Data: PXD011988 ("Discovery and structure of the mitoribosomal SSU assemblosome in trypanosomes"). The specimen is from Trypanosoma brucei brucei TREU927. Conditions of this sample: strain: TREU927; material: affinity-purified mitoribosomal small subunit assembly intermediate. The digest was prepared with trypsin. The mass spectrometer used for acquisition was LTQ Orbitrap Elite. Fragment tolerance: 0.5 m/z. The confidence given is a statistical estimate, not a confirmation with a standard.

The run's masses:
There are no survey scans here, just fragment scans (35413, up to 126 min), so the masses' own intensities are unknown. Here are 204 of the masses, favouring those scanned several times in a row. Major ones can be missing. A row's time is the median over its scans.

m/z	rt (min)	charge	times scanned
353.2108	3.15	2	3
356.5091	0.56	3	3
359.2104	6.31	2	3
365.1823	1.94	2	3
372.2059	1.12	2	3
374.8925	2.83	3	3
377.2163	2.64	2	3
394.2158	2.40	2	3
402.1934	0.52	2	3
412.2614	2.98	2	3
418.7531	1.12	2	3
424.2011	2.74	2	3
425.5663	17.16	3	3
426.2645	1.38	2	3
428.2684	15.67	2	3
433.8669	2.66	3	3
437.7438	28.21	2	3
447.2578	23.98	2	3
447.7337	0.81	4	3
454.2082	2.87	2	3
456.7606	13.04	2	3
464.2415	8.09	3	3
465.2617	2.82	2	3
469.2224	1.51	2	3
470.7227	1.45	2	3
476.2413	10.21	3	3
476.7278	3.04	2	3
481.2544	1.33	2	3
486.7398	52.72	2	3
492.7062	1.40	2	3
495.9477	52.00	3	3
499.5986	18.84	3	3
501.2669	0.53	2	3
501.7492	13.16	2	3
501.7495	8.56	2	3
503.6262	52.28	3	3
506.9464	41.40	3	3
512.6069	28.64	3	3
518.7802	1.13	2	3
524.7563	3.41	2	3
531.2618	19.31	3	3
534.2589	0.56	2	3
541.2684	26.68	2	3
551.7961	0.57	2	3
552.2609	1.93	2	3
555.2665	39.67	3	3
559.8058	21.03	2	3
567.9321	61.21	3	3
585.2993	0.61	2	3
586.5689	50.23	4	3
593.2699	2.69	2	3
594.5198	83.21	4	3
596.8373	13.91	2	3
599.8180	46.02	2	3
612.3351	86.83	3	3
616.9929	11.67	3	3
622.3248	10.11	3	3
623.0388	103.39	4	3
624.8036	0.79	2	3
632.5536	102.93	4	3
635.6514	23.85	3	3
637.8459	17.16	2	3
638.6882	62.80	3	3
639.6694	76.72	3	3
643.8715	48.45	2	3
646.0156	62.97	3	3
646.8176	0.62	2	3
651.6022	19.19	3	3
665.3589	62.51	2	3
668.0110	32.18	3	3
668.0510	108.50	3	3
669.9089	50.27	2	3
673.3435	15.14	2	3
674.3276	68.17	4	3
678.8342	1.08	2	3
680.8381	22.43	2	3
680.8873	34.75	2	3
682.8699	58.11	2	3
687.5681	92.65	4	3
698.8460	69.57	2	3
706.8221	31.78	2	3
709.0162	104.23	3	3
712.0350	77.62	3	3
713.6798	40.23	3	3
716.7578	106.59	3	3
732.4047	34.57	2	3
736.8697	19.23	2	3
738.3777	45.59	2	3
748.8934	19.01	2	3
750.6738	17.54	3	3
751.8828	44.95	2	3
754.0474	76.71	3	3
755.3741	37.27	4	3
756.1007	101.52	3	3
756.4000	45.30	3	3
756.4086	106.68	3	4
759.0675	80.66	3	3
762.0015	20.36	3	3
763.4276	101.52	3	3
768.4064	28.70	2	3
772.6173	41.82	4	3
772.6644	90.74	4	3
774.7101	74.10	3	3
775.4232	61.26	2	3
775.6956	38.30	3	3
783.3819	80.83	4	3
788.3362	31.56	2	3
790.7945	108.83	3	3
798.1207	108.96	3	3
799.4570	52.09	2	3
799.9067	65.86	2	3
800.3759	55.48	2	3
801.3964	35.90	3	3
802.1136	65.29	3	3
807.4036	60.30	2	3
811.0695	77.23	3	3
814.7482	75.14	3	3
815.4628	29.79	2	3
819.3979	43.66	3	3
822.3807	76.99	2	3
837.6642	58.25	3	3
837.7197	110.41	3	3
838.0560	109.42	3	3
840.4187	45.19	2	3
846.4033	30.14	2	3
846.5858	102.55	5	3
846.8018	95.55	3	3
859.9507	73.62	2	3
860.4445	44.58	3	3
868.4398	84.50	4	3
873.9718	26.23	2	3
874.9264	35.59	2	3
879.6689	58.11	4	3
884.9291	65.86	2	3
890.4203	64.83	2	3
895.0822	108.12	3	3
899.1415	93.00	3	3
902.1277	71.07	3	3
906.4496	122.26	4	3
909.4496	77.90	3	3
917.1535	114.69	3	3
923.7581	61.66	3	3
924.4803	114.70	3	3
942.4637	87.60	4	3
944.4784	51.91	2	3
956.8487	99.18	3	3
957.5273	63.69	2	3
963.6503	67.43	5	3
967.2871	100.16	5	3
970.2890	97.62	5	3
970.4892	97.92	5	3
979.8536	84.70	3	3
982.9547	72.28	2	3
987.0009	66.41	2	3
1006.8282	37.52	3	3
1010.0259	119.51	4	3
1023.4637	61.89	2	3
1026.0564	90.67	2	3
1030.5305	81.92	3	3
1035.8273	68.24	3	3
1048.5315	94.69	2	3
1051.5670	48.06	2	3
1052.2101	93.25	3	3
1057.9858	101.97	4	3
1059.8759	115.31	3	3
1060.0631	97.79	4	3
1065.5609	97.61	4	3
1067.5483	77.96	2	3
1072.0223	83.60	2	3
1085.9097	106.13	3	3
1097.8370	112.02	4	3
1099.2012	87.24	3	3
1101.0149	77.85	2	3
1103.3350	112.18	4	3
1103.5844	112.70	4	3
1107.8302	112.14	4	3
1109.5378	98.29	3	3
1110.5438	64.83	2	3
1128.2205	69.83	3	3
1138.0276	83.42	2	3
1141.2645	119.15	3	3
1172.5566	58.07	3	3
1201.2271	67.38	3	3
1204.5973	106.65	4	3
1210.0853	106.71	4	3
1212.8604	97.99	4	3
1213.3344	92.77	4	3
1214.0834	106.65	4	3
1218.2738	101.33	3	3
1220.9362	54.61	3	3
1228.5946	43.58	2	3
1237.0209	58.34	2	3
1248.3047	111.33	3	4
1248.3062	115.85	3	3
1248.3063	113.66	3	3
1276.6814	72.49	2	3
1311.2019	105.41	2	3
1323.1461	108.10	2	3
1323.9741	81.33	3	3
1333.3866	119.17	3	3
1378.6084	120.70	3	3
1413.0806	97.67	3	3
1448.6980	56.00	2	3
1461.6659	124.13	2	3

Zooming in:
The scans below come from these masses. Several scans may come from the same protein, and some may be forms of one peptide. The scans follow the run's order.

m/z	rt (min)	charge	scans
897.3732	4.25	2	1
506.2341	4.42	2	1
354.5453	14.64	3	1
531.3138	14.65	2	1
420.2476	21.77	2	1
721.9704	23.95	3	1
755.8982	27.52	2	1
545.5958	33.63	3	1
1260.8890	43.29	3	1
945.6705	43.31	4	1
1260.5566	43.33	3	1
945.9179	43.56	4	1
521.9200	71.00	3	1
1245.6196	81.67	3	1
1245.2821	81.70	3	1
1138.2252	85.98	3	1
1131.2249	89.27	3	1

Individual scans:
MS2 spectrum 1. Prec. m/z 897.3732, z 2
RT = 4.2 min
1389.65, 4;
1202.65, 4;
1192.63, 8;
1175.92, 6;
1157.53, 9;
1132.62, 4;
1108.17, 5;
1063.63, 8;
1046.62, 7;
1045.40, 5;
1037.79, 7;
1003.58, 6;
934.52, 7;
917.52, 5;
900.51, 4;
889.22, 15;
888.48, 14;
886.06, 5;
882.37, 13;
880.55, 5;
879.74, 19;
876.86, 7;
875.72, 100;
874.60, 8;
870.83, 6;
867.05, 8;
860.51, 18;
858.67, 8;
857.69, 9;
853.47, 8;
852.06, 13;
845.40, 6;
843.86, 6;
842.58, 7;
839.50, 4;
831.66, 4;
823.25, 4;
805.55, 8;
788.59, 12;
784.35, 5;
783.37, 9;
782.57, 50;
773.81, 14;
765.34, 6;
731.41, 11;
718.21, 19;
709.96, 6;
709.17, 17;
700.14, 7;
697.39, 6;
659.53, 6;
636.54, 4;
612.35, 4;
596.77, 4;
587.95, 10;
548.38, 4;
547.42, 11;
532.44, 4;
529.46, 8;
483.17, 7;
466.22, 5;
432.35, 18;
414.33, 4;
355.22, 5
Potential peptides:
1. TEEQNEEEEEDRTR [0.99]
Source protein: Uncharacterized protein (Tb07.5F10.330, Q57UQ0)
Fragment assignments:
y12++ 782.57
y11++ 718.21
y3 432.35
b7 860.51
parent-H2O++ 888.48
y4 547.42
b6 731.41
y9-H2O++ 587.95
y8 1063.63
y6 805.55
y4-H2O 529.46
y9 1192.63
y8-NH3 1046.62
y7 934.52
y7-NH3 917.52
y3-H2O 414.33
y4 isotope 548.38
y8++ 532.44

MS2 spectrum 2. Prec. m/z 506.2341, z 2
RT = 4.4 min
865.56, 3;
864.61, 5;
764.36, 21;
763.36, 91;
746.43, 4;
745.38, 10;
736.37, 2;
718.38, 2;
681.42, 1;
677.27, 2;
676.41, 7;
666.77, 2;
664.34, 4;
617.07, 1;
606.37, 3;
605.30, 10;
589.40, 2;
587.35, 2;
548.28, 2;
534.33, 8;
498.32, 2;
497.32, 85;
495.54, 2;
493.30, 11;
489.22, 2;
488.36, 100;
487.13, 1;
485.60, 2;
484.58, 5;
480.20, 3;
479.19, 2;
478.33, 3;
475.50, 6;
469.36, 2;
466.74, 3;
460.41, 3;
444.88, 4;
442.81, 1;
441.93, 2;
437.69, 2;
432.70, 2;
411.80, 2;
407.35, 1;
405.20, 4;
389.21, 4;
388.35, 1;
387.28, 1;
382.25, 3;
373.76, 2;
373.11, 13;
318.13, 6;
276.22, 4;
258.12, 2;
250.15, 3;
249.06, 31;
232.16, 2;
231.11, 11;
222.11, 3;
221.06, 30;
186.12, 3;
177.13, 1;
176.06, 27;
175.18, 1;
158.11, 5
Potential peptides:
1. FTSAAEEEK [0.99]
Source protein: Uncharacterized protein (Tb07.5F10.330, Q57UQ0)
Fragment assignments:
y7 763.36
parent-H2O++ 497.32
b2 249.06
a2 221.06
y7 isotope 764.36
y7-H2O++ 373.11
b2-H2O 231.11
y7-H2O 745.38
y5 605.30
y4 534.33
y6 676.41
b3-H2O 318.13
b4-H2O 389.21
y3 405.20
y2 276.22
y5 isotope 606.37
b5 478.33
y7++ 382.25
y2-H2O 258.12
y8++ 432.70
b7 736.37
y6 isotope 677.27

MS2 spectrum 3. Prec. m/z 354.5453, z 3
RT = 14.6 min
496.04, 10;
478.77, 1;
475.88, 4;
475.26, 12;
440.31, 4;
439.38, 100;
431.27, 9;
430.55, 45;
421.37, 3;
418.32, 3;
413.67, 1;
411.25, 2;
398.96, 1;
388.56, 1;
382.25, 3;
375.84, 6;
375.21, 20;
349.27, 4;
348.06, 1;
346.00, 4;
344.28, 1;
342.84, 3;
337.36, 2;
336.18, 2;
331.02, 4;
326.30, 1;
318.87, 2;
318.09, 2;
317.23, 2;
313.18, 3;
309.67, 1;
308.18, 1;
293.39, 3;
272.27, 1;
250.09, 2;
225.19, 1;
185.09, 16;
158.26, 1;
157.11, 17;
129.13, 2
Potential peptides:
1. ALQLHNLPR [0.99]
Source protein: Uncharacterized protein (Tb07.5F10.330, Q57UQ0)
Fragment assignments:
y7++ 439.38
y6++ 375.21
a2 or y1-H2O 157.11
b2 185.09
y8++ 496.04
b3 313.18
y5++ 318.87

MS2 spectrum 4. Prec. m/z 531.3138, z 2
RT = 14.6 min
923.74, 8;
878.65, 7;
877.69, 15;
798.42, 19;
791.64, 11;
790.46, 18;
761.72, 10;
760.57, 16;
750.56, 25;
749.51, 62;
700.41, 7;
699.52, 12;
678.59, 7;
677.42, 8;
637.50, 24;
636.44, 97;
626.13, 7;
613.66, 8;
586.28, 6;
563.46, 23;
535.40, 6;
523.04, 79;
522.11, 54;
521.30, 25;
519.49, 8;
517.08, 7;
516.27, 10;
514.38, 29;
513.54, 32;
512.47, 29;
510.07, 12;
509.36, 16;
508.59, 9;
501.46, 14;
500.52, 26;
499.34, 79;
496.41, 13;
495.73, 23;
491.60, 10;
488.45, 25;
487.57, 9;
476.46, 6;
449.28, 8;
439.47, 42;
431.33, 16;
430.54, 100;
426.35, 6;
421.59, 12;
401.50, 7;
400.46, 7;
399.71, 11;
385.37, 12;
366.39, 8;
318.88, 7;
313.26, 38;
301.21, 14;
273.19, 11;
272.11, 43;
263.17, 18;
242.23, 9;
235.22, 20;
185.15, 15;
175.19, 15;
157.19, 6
Same neutral mass as scan 3, at another charge and at about the same time. The peaks in common include scan 3's b2, b3, y5++ and y7++.
Potential peptides:
1. ALQLHNLPR [0.99]
Source protein: Uncharacterized protein (Tb07.5F10.330, Q57UQ0)
Fragment assignments:
y5 636.44
y4 499.34
y6 749.51
parent-H2O++ 522.11
y2 272.11
y7++ 439.47
b3 313.26
y4 isotope 500.52
y6 isotope 750.56
y5 isotope 637.50
b5 563.46
b7 790.46
y1 175.19
y7 877.69
b2 185.15
y3 385.37
b7 isotope 791.64
b6 677.42
y7 isotope 878.65
y5++ 318.88
b4 426.35
a5 535.40

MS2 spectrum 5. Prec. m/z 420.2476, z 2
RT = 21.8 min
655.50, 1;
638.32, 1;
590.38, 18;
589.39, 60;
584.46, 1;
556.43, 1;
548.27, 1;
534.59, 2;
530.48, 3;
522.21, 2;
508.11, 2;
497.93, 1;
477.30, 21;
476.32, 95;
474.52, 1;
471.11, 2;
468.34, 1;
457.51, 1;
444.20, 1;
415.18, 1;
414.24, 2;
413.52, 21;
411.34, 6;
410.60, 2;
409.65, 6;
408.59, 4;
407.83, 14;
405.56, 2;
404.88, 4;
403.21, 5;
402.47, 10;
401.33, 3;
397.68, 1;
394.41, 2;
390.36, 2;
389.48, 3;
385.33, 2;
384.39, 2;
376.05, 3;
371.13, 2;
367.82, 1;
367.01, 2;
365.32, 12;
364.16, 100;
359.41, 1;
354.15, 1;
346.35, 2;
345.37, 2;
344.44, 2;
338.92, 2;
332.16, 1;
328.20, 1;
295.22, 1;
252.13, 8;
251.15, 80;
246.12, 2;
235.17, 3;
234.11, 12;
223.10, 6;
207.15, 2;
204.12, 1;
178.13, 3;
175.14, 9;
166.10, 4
Potential peptides:
1. LHIPFGR [0.80]
Source protein: Uncharacterized protein (Tb07.5F10.330, Q57UQ0), if the peptide is right
Fragment assignments:
b3 364.16
y4 476.32
b2 251.15
y5 589.39
y4 isotope 477.30
b3 isotope 365.32
b2-NH3 234.11
y1 175.14
parent-H2O++ 411.34
a2 223.10

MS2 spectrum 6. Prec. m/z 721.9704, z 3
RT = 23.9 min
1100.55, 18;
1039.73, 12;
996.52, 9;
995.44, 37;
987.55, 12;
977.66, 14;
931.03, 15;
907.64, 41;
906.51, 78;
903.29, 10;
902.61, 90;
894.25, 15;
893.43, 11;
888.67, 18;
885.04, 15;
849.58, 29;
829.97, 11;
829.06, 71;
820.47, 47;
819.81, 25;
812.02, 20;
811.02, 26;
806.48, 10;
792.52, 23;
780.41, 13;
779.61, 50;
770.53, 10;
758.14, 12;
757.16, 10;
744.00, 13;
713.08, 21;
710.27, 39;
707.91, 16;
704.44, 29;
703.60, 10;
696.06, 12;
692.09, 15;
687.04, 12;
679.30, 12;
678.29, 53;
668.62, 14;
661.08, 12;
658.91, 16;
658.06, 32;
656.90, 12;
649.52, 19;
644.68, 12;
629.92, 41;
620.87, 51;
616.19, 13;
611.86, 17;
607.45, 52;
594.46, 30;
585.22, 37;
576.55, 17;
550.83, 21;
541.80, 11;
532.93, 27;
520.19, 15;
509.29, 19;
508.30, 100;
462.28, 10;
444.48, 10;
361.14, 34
Potential peptides:
1. DTHDVEGC[Carbamidomethyl]DASAGGNAVFGER [0.99]
Source protein: Uncharacterized protein (Tb07.5F10.330, Q57UQ0)
Fragment assignments:
y4 508.30
b18++ 902.61
y9 906.51
b17++ 829.06
y6 678.29
y5 607.45
b16++ 779.61
y9 isotope 907.64
b12++ 629.92
b20++ 995.44
y3 361.14
b13++ 658.06
b11++ 594.46
y8 849.58
y11++ 532.93
y7 792.52
b10++ 550.83
y4 isotope 509.29
b10 1100.55
b19++ 931.03
y10 977.66
b15++ 744.00
b14++ 687.04
b16-H2O++ 770.53

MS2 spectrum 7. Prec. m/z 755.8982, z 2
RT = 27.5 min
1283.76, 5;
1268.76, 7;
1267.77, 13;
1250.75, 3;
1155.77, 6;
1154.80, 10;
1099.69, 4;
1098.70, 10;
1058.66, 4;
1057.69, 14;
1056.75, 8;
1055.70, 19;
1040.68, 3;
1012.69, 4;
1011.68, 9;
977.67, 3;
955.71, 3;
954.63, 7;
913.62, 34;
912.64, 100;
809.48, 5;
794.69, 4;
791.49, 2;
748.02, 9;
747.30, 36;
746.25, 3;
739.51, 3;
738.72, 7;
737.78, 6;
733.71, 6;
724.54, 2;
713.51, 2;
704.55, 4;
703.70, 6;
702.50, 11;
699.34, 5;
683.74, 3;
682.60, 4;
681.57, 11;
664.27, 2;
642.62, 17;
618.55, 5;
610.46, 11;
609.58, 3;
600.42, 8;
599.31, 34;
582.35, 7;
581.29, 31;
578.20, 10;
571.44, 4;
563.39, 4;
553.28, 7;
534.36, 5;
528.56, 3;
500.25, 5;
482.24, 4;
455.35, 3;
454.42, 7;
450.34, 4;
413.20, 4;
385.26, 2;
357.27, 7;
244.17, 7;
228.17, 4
Potential peptides:
1. GSMHSVPLPAPYVR [0.95]
Source protein: Uncharacterized protein (Tb07.5F10.330, Q57UQ0)
Fragment assignments:
y8 912.64
parent-H2O++ 747.30
b6 599.31
y8 isotope 913.62
b6-H2O 581.29
y6 702.50
y10 1098.70
y9 1011.68
b6 isotope 600.42
b6-H2O isotope 582.35
y6 isotope 703.70
y4 534.36
b5 500.25
y11++ 618.55
b8 809.48
y9 isotope 1012.69
y10 isotope 1099.69
b4 413.20
b5-H2O 482.24
b10 977.67
b8-H2O 791.49
a4 385.26

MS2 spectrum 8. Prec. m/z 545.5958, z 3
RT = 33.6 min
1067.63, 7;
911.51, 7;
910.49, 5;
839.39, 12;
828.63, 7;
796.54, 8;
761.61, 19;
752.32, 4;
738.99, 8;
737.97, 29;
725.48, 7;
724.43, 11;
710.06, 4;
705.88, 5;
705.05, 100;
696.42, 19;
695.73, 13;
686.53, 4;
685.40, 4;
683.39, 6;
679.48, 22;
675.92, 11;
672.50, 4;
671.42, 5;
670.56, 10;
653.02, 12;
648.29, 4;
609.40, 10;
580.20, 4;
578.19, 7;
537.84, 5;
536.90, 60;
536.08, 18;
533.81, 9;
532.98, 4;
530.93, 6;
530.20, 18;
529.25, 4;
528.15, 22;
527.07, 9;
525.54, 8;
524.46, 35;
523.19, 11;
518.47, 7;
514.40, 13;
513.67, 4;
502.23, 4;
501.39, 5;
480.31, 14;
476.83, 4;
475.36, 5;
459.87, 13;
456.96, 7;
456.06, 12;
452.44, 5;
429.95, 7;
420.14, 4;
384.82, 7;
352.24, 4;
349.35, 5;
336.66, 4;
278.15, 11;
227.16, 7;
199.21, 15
Potential peptides:
1. LLLHTFADDESDMK [0.99]
Source protein: Uncharacterized protein (Tb07.5F10.330, Q57UQ0)
Fragment assignments:
y12++ 705.05
b12++ 679.48
y13++ 761.61
a2 199.21
y4 480.31
y8++ 456.06
y7 839.39
y6 724.43
y2 278.15
y5 609.40
b12-H2O++ 670.56
b7 796.54
b8 911.51
b2 227.16
y8 910.49
y11++ 648.29
y7++ 420.14

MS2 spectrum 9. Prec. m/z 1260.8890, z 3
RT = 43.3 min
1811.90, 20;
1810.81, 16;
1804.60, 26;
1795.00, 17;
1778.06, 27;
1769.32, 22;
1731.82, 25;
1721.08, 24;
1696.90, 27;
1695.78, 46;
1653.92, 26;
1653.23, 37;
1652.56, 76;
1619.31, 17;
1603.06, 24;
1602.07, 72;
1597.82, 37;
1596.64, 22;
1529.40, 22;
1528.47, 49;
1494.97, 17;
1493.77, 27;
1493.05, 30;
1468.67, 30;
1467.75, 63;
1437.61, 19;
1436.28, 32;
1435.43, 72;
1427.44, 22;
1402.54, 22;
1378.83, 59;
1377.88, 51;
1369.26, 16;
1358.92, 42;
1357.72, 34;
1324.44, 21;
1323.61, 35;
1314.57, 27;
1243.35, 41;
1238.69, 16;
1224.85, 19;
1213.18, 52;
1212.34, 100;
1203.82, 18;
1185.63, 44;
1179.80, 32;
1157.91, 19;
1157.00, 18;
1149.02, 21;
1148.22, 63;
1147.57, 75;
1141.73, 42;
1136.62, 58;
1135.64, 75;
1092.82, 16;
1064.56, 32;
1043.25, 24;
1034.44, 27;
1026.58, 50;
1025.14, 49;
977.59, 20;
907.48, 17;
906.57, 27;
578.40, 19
Potential peptides: unassigned

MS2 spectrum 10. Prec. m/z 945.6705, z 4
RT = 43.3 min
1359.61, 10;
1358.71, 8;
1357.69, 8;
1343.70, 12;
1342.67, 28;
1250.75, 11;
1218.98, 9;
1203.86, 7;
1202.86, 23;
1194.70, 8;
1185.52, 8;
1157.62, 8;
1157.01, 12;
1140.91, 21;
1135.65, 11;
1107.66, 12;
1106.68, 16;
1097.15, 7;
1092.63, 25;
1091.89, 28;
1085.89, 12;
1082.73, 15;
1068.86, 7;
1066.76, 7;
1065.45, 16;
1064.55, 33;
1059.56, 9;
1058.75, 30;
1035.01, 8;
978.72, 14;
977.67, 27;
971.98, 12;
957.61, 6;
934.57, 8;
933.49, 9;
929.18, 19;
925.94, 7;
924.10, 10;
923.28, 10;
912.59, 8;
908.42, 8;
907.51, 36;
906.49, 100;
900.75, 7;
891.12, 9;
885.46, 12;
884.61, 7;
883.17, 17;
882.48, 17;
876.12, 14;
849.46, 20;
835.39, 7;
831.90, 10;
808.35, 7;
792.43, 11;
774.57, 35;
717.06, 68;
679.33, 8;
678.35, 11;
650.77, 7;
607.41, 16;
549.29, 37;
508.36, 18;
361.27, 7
Relative to scan 6, this peptide measures about 1615.76 Da heavier. Shared peaks include that scan's y3, y4, y5, y6, y7, y8, y9 and y10.
Potential peptides:
1. LLLHTFADDESDMKDTHDVEGC[Carbamidomethyl]DASAGGNAVFGER [0.99]
Source protein: Uncharacterized protein (Tb07.5F10.330, Q57UQ0)
Fragment assignments:
y9 906.49
y9 isotope 907.51
y11 1064.55
y10 977.67
b19++ 1092.63
y8 849.46
y4 508.36
y5 607.41
y11 isotope 1065.45
y21++ 1082.73
y10 isotope 978.72
b20++ 1157.01
y7 792.43
y12 1135.65
y13 1250.75
y6 678.35
b21++ or y33+++ 1185.52
b12 1357.69
y3 361.27

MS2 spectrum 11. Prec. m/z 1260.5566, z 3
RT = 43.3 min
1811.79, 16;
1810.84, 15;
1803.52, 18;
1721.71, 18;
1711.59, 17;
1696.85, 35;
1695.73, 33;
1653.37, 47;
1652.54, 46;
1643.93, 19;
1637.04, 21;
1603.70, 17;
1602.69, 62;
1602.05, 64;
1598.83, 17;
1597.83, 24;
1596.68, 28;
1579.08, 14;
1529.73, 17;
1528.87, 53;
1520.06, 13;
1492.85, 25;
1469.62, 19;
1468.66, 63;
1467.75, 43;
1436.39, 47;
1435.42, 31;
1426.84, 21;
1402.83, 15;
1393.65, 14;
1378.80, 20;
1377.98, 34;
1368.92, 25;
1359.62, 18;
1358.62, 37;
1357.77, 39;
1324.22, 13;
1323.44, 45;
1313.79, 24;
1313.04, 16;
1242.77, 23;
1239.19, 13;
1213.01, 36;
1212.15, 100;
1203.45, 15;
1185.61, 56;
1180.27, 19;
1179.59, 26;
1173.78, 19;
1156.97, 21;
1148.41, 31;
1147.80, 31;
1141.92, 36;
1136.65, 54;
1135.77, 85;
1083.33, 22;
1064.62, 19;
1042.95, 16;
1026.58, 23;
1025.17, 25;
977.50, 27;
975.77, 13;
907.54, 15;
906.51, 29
The same neutral mass as scan 10, at another charge and at about the same time. Shared peaks include scan 10's b12, b20++, y9, y10, y11 and y12.
Potential peptides:
1. LLLHTFADDESDMKDTHDVEGC[Carbamidomethyl]DASAGGNAVFGER [0.99]
Source protein: Uncharacterized protein (Tb07.5F10.330, Q57UQ0)
Fragment assignments:
y23++ 1212.15
y12 1135.77
y30++ 1602.05
b21++ or y33+++ 1185.61
y12 isotope 1136.65
y31++ 1652.54
b23++ 1323.44
y15 1467.75
b12 1357.77
y17 isotope 1696.85
y26++ 1377.98
y17 1695.73
y32+++ 1147.80
y27++ 1435.42
y9 906.51
y16 1596.68
y10 977.50
y20++ 1025.17
y28++ 1492.85
y16 isotope 1597.83
b9 1026.58
b11 1242.77
b20++ 1156.97
b31++ 1637.04
y11 1064.62
b34++ 1803.52
b18++ 1042.95
y25++ 1313.04
y18 isotope 1811.79
y18 1810.84
y9 isotope 907.54

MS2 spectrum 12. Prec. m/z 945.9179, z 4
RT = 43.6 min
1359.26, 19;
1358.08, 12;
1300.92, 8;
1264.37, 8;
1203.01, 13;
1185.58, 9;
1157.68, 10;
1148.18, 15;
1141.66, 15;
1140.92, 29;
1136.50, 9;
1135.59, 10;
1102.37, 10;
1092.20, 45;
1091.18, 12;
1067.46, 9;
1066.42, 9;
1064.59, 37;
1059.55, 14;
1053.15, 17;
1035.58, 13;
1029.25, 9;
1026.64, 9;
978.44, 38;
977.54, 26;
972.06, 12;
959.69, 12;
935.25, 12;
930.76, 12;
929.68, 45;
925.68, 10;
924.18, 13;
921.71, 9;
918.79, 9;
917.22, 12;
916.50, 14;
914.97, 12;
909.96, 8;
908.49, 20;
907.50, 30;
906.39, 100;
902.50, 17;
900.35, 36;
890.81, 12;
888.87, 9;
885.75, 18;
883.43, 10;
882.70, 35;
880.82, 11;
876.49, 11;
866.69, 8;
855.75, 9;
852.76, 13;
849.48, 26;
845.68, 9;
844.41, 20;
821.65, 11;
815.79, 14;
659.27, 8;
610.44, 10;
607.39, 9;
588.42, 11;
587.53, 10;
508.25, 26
Potential peptides:
1. LLLHTFADDESDMKDTHDVEGC[Carbamidomethyl]DASAGGNAVFGER as its M+1 isotope [0.90]
Source protein: Uncharacterized protein (Tb07.5F10.330, Q57UQ0)
Fragment assignments:
y11 1064.59
b23+++ 882.70
y4 508.25
y10 977.54
y8 849.48
b16++ 917.22
y12 1135.59
b21++ or y33+++ 1185.58
y5 607.39
b9 1026.64
b15++ 866.69

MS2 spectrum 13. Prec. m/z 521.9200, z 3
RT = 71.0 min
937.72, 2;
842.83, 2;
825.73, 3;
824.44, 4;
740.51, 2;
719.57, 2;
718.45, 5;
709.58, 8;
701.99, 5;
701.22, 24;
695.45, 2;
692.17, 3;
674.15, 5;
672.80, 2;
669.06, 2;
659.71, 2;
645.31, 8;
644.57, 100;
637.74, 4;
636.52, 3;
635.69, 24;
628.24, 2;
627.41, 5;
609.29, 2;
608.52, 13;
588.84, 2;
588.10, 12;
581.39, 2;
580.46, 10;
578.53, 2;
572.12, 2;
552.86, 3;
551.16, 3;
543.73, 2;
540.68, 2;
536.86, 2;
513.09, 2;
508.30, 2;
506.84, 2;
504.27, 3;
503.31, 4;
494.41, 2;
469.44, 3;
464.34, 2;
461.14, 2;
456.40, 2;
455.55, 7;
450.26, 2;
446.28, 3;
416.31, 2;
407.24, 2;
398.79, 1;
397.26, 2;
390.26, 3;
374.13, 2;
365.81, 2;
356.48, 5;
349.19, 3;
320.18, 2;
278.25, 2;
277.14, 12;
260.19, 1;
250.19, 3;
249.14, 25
Potential peptides:
1. YLLAPDLLYDMAK + a calcium ion in place of two protons (+37.947 Da) (site open) [0.90]
Source protein: Uncharacterized protein (Tb07.5F10.330, Q57UQ0)
Fragment assignments:
y11++ 644.57
a2 249.14
y11-H2O++ or y11-NH3++ 635.69
y12++ 701.22
b10++ 608.52
b2 277.14
y10++ 588.10
b12++ 709.58
y5 627.41
b7 824.44
b8++ 469.44
y3 349.19
b3 390.26
y4-H2O 446.28
y6 740.51
y5 isotope 628.24

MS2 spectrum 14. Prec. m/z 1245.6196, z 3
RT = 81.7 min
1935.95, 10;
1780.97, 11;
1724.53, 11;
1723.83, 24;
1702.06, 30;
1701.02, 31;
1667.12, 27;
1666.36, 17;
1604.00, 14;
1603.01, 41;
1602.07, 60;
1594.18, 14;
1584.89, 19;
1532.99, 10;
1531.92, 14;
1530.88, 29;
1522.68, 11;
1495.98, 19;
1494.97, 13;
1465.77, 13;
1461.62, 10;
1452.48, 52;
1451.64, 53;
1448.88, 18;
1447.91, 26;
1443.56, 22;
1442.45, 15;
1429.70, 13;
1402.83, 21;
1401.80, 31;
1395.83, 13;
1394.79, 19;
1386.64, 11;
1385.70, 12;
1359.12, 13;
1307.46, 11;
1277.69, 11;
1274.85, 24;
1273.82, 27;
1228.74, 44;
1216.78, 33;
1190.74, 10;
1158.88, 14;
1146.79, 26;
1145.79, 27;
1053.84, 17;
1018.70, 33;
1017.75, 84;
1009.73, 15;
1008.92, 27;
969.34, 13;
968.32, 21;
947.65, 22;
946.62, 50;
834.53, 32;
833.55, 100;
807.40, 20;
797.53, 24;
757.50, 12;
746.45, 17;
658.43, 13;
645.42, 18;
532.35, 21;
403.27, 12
Potential peptides:
1. ADRWYN[Deamidated]GVGGLSAVSEEAAVVAEQQQALSTLELDR as its M+1 isotope [0.85]
Source protein: Uncharacterized protein (Tb07.5F10.330, Q57UQ0)
Fragment assignments:
y7 833.55
y9 or b20++ 1017.75
b31++ or y14 1602.07
b28++ 1451.64
y8 946.62
y23++ 1228.74
y7 isotope 834.53
y12 1401.80
y15 1701.02
y15 isotope 1702.06
y13 1530.88
y10 1145.79
y11 1273.82
b14 1447.91
y11 isotope 1274.85
y8 isotope 947.65
b19++ 968.32
y4 532.35
y12 isotope 1402.83
b6 807.40
b27++ 1394.79
y14-NH3 1584.89
y5 645.42
b14 isotope 1448.88
y6 746.45
b32++ 1666.36
b28-H2O++ 1442.45
y13 isotope 1531.92
b29++ 1494.97
b26++ 1359.12
y3 403.27
b12 1277.69
b11 1190.74

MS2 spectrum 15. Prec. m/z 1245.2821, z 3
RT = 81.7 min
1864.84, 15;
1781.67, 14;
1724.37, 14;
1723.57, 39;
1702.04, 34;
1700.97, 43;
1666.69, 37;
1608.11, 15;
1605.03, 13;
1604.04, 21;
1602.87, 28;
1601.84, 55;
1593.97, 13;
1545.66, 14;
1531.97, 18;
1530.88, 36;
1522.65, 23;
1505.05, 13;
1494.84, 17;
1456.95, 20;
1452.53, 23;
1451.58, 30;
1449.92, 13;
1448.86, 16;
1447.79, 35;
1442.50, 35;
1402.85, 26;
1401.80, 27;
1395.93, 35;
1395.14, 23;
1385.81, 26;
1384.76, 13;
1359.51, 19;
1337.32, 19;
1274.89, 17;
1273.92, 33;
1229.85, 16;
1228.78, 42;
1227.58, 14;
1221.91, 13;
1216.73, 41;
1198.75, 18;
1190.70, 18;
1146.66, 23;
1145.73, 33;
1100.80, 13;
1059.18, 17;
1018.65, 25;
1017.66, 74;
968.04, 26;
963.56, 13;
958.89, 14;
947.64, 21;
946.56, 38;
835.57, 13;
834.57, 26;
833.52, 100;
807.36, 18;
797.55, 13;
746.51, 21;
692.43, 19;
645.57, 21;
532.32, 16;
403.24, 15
Potential peptides:
1. ADRWYN[Deamidated]GVGGLSAVSEEAAVVAEQQQALSTLELDR [0.65]
2. ADR[Deamidated]WYNGVGGLSAVSEEAAVVAEQQQALSTLELDR [0.25]
Same sequence; the site is what is uncertain.
Source protein: Uncharacterized protein (Tb07.5F10.330, Q57UQ0)
Fragment assignments for the first candidate:
y7 833.52
y9 1017.66
y14 or b31++ 1601.84
y15 1700.97
y8 946.56
b32++ 1666.69
y13 1530.88
b14 1447.79
b28-H2O++ 1442.50
y15 isotope 1702.04
y11 1273.92
y10 1145.73
b28++ 1451.58
y12 1401.80
b19++ 968.04
y12 isotope 1402.85
y7 isotope 834.57
b27-H2O++ 1385.81
y9 isotope 1018.65
y10 isotope 1146.66
b27++ 1395.14
y5 645.57
y8 isotope 947.64
y6 746.51
b26++ 1359.51
b5 692.43
b6 807.36
b11 1190.70
y13 isotope 1531.97
y11 isotope 1274.89
b29++ 1494.84
b14 isotope 1448.86
y4 532.32
y3 403.24
b30++ 1545.66
y20++ 1100.80
y12-NH3 1384.76
b8 963.56

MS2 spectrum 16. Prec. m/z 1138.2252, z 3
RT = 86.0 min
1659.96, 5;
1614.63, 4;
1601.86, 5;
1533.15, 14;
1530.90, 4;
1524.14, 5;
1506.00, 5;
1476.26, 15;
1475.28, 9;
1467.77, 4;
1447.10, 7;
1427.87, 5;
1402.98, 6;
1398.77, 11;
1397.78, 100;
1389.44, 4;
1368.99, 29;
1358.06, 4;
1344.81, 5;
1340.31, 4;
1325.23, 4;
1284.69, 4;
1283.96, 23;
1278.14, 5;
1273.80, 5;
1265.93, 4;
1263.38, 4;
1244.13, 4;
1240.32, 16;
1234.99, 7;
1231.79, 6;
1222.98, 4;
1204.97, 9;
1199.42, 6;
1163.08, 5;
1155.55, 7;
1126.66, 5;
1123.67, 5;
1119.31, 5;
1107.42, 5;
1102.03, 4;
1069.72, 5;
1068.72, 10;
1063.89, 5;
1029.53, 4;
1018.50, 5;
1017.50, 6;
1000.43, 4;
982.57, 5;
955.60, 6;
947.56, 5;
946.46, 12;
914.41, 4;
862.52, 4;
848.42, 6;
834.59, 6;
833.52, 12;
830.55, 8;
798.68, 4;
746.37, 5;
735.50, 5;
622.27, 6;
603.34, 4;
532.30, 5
Potential peptides:
1. WYNGVGGLSAVSEEAAVVAEQQQALSTLELDR with a sodium ion in place of a proton (+21.982 Da); the site is not settled [0.90]
Source protein: Uncharacterized protein (Tb07.5F10.330, Q57UQ0)
Fragment assignments:
y26++ 1368.99
y24++ 1283.96
y23++ 1240.32
y7 833.52
y8 946.46
y29++ 1475.28
y22++ 1204.97
y9 1017.50
y7 isotope 834.59
y14 1601.86
y6 746.37
y9 isotope 1018.50
y11 1273.80
y4 532.30
y8 isotope 947.56
y13 1530.90
y25++ 1340.31

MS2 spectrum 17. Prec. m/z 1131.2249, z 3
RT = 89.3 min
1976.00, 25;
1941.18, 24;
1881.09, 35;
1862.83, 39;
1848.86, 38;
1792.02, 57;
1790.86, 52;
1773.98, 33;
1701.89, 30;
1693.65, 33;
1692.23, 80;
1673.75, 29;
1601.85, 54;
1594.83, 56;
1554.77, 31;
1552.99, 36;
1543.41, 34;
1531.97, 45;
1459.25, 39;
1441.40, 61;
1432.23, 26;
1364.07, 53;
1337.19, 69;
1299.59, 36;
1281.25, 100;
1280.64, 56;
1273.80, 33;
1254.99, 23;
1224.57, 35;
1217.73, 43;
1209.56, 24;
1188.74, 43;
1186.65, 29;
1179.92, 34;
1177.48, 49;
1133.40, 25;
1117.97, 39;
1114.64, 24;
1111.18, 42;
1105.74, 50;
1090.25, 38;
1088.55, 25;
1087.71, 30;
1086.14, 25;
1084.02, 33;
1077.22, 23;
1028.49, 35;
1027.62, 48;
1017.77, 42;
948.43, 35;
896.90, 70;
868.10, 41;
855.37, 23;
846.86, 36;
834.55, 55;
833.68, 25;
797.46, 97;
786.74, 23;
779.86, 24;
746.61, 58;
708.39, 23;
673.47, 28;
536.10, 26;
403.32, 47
Compared with scan 16, this peptide measures about 21.00 Da lighter. Recurring here: that scan's y6, y7, y9, y11 and y14.
Potential peptides:
1. WYN[Deamidated]GVGGLSAVSEEAAVVAEQQQALSTLELDR [0.60]
Source protein: Uncharacterized protein (Tb07.5F10.330, Q57UQ0), if the peptide is right
Fragment assignments:
y6 746.61
b18 isotope 1792.02
y14 1601.85
b18 1790.86
b11 1105.74
y3 403.32
y9 1017.77
b17++ 846.86
y11 1273.80
b11-H2O 1087.71
b11-H2O isotope 1088.55
y7 833.68

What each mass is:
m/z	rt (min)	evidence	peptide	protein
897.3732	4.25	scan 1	TEEQNEEEEEDRTR	Tb07.5F10.330
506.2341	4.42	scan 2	FTSAAEEEK	Tb07.5F10.330
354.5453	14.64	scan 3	ALQLHNLPR	Tb07.5F10.330
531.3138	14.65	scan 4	ALQLHNLPR	Tb07.5F10.330
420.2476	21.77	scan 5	LHIPFGR (uncertain)	Tb07.5F10.330, if the peptide is right
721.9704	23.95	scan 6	DTHDVEGC[Carbamidomethyl]DASAGGNAVFGER	Tb07.5F10.330
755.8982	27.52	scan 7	GSMHSVPLPAPYVR	Tb07.5F10.330
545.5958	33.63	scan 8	LLLHTFADDESDMK	Tb07.5F10.330
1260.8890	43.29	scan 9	no label	-
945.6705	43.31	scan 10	LLLHTFADDESDMKDTHDVEGC[Carbamidomethyl]DASAGGNAVFGER	Tb07.5F10.330
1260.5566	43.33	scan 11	LLLHTFADDESDMKDTHDVEGC[Carbamidomethyl]DASAGGNAVFGER	Tb07.5F10.330
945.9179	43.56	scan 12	LLLHTFADDESDMKDTHDVEGC[Carbamidomethyl]DASAGGNAVFGER as its M+1 isotope	Tb07.5F10.330
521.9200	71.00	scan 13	YLLAPDLLYDMAK, carrying a calcium ion in place of two protons (+37.947 Da) at an undetermined site	Tb07.5F10.330
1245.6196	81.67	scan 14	ADRWYN[Deamidated]GVGGLSAVSEEAAVVAEQQQALSTLELDR as its M+1 isotope	Tb07.5F10.330
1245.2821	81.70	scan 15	ADRWYN[Deamidated]GVGGLSAVSEEAAVVAEQQQALSTLELDR (site uncertain)	Tb07.5F10.330
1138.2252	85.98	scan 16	WYNGVGGLSAVSEEAAVVAEQQQALSTLELDR with a sodium ion in place of a proton (+21.982 Da) (unlocalised)	Tb07.5F10.330
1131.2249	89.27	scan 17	WYN[Deamidated]GVGGLSAVSEEAAVVAEQQQALSTLELDR (uncertain)	Tb07.5F10.330, if the peptide is right

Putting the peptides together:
- Scans 1, 2, 3, 4, 6, 7, 8, 10, 11, 12, 13, 14, 15 and 16: 10 peptides of Uncharacterized protein (Tb07.5F10.330, Q57UQ0). These scans cover residues 75-83, 95-103, 207-254, 267-315 and 336-349 of its 354 residues. Scans 5 and 17 may belong here too.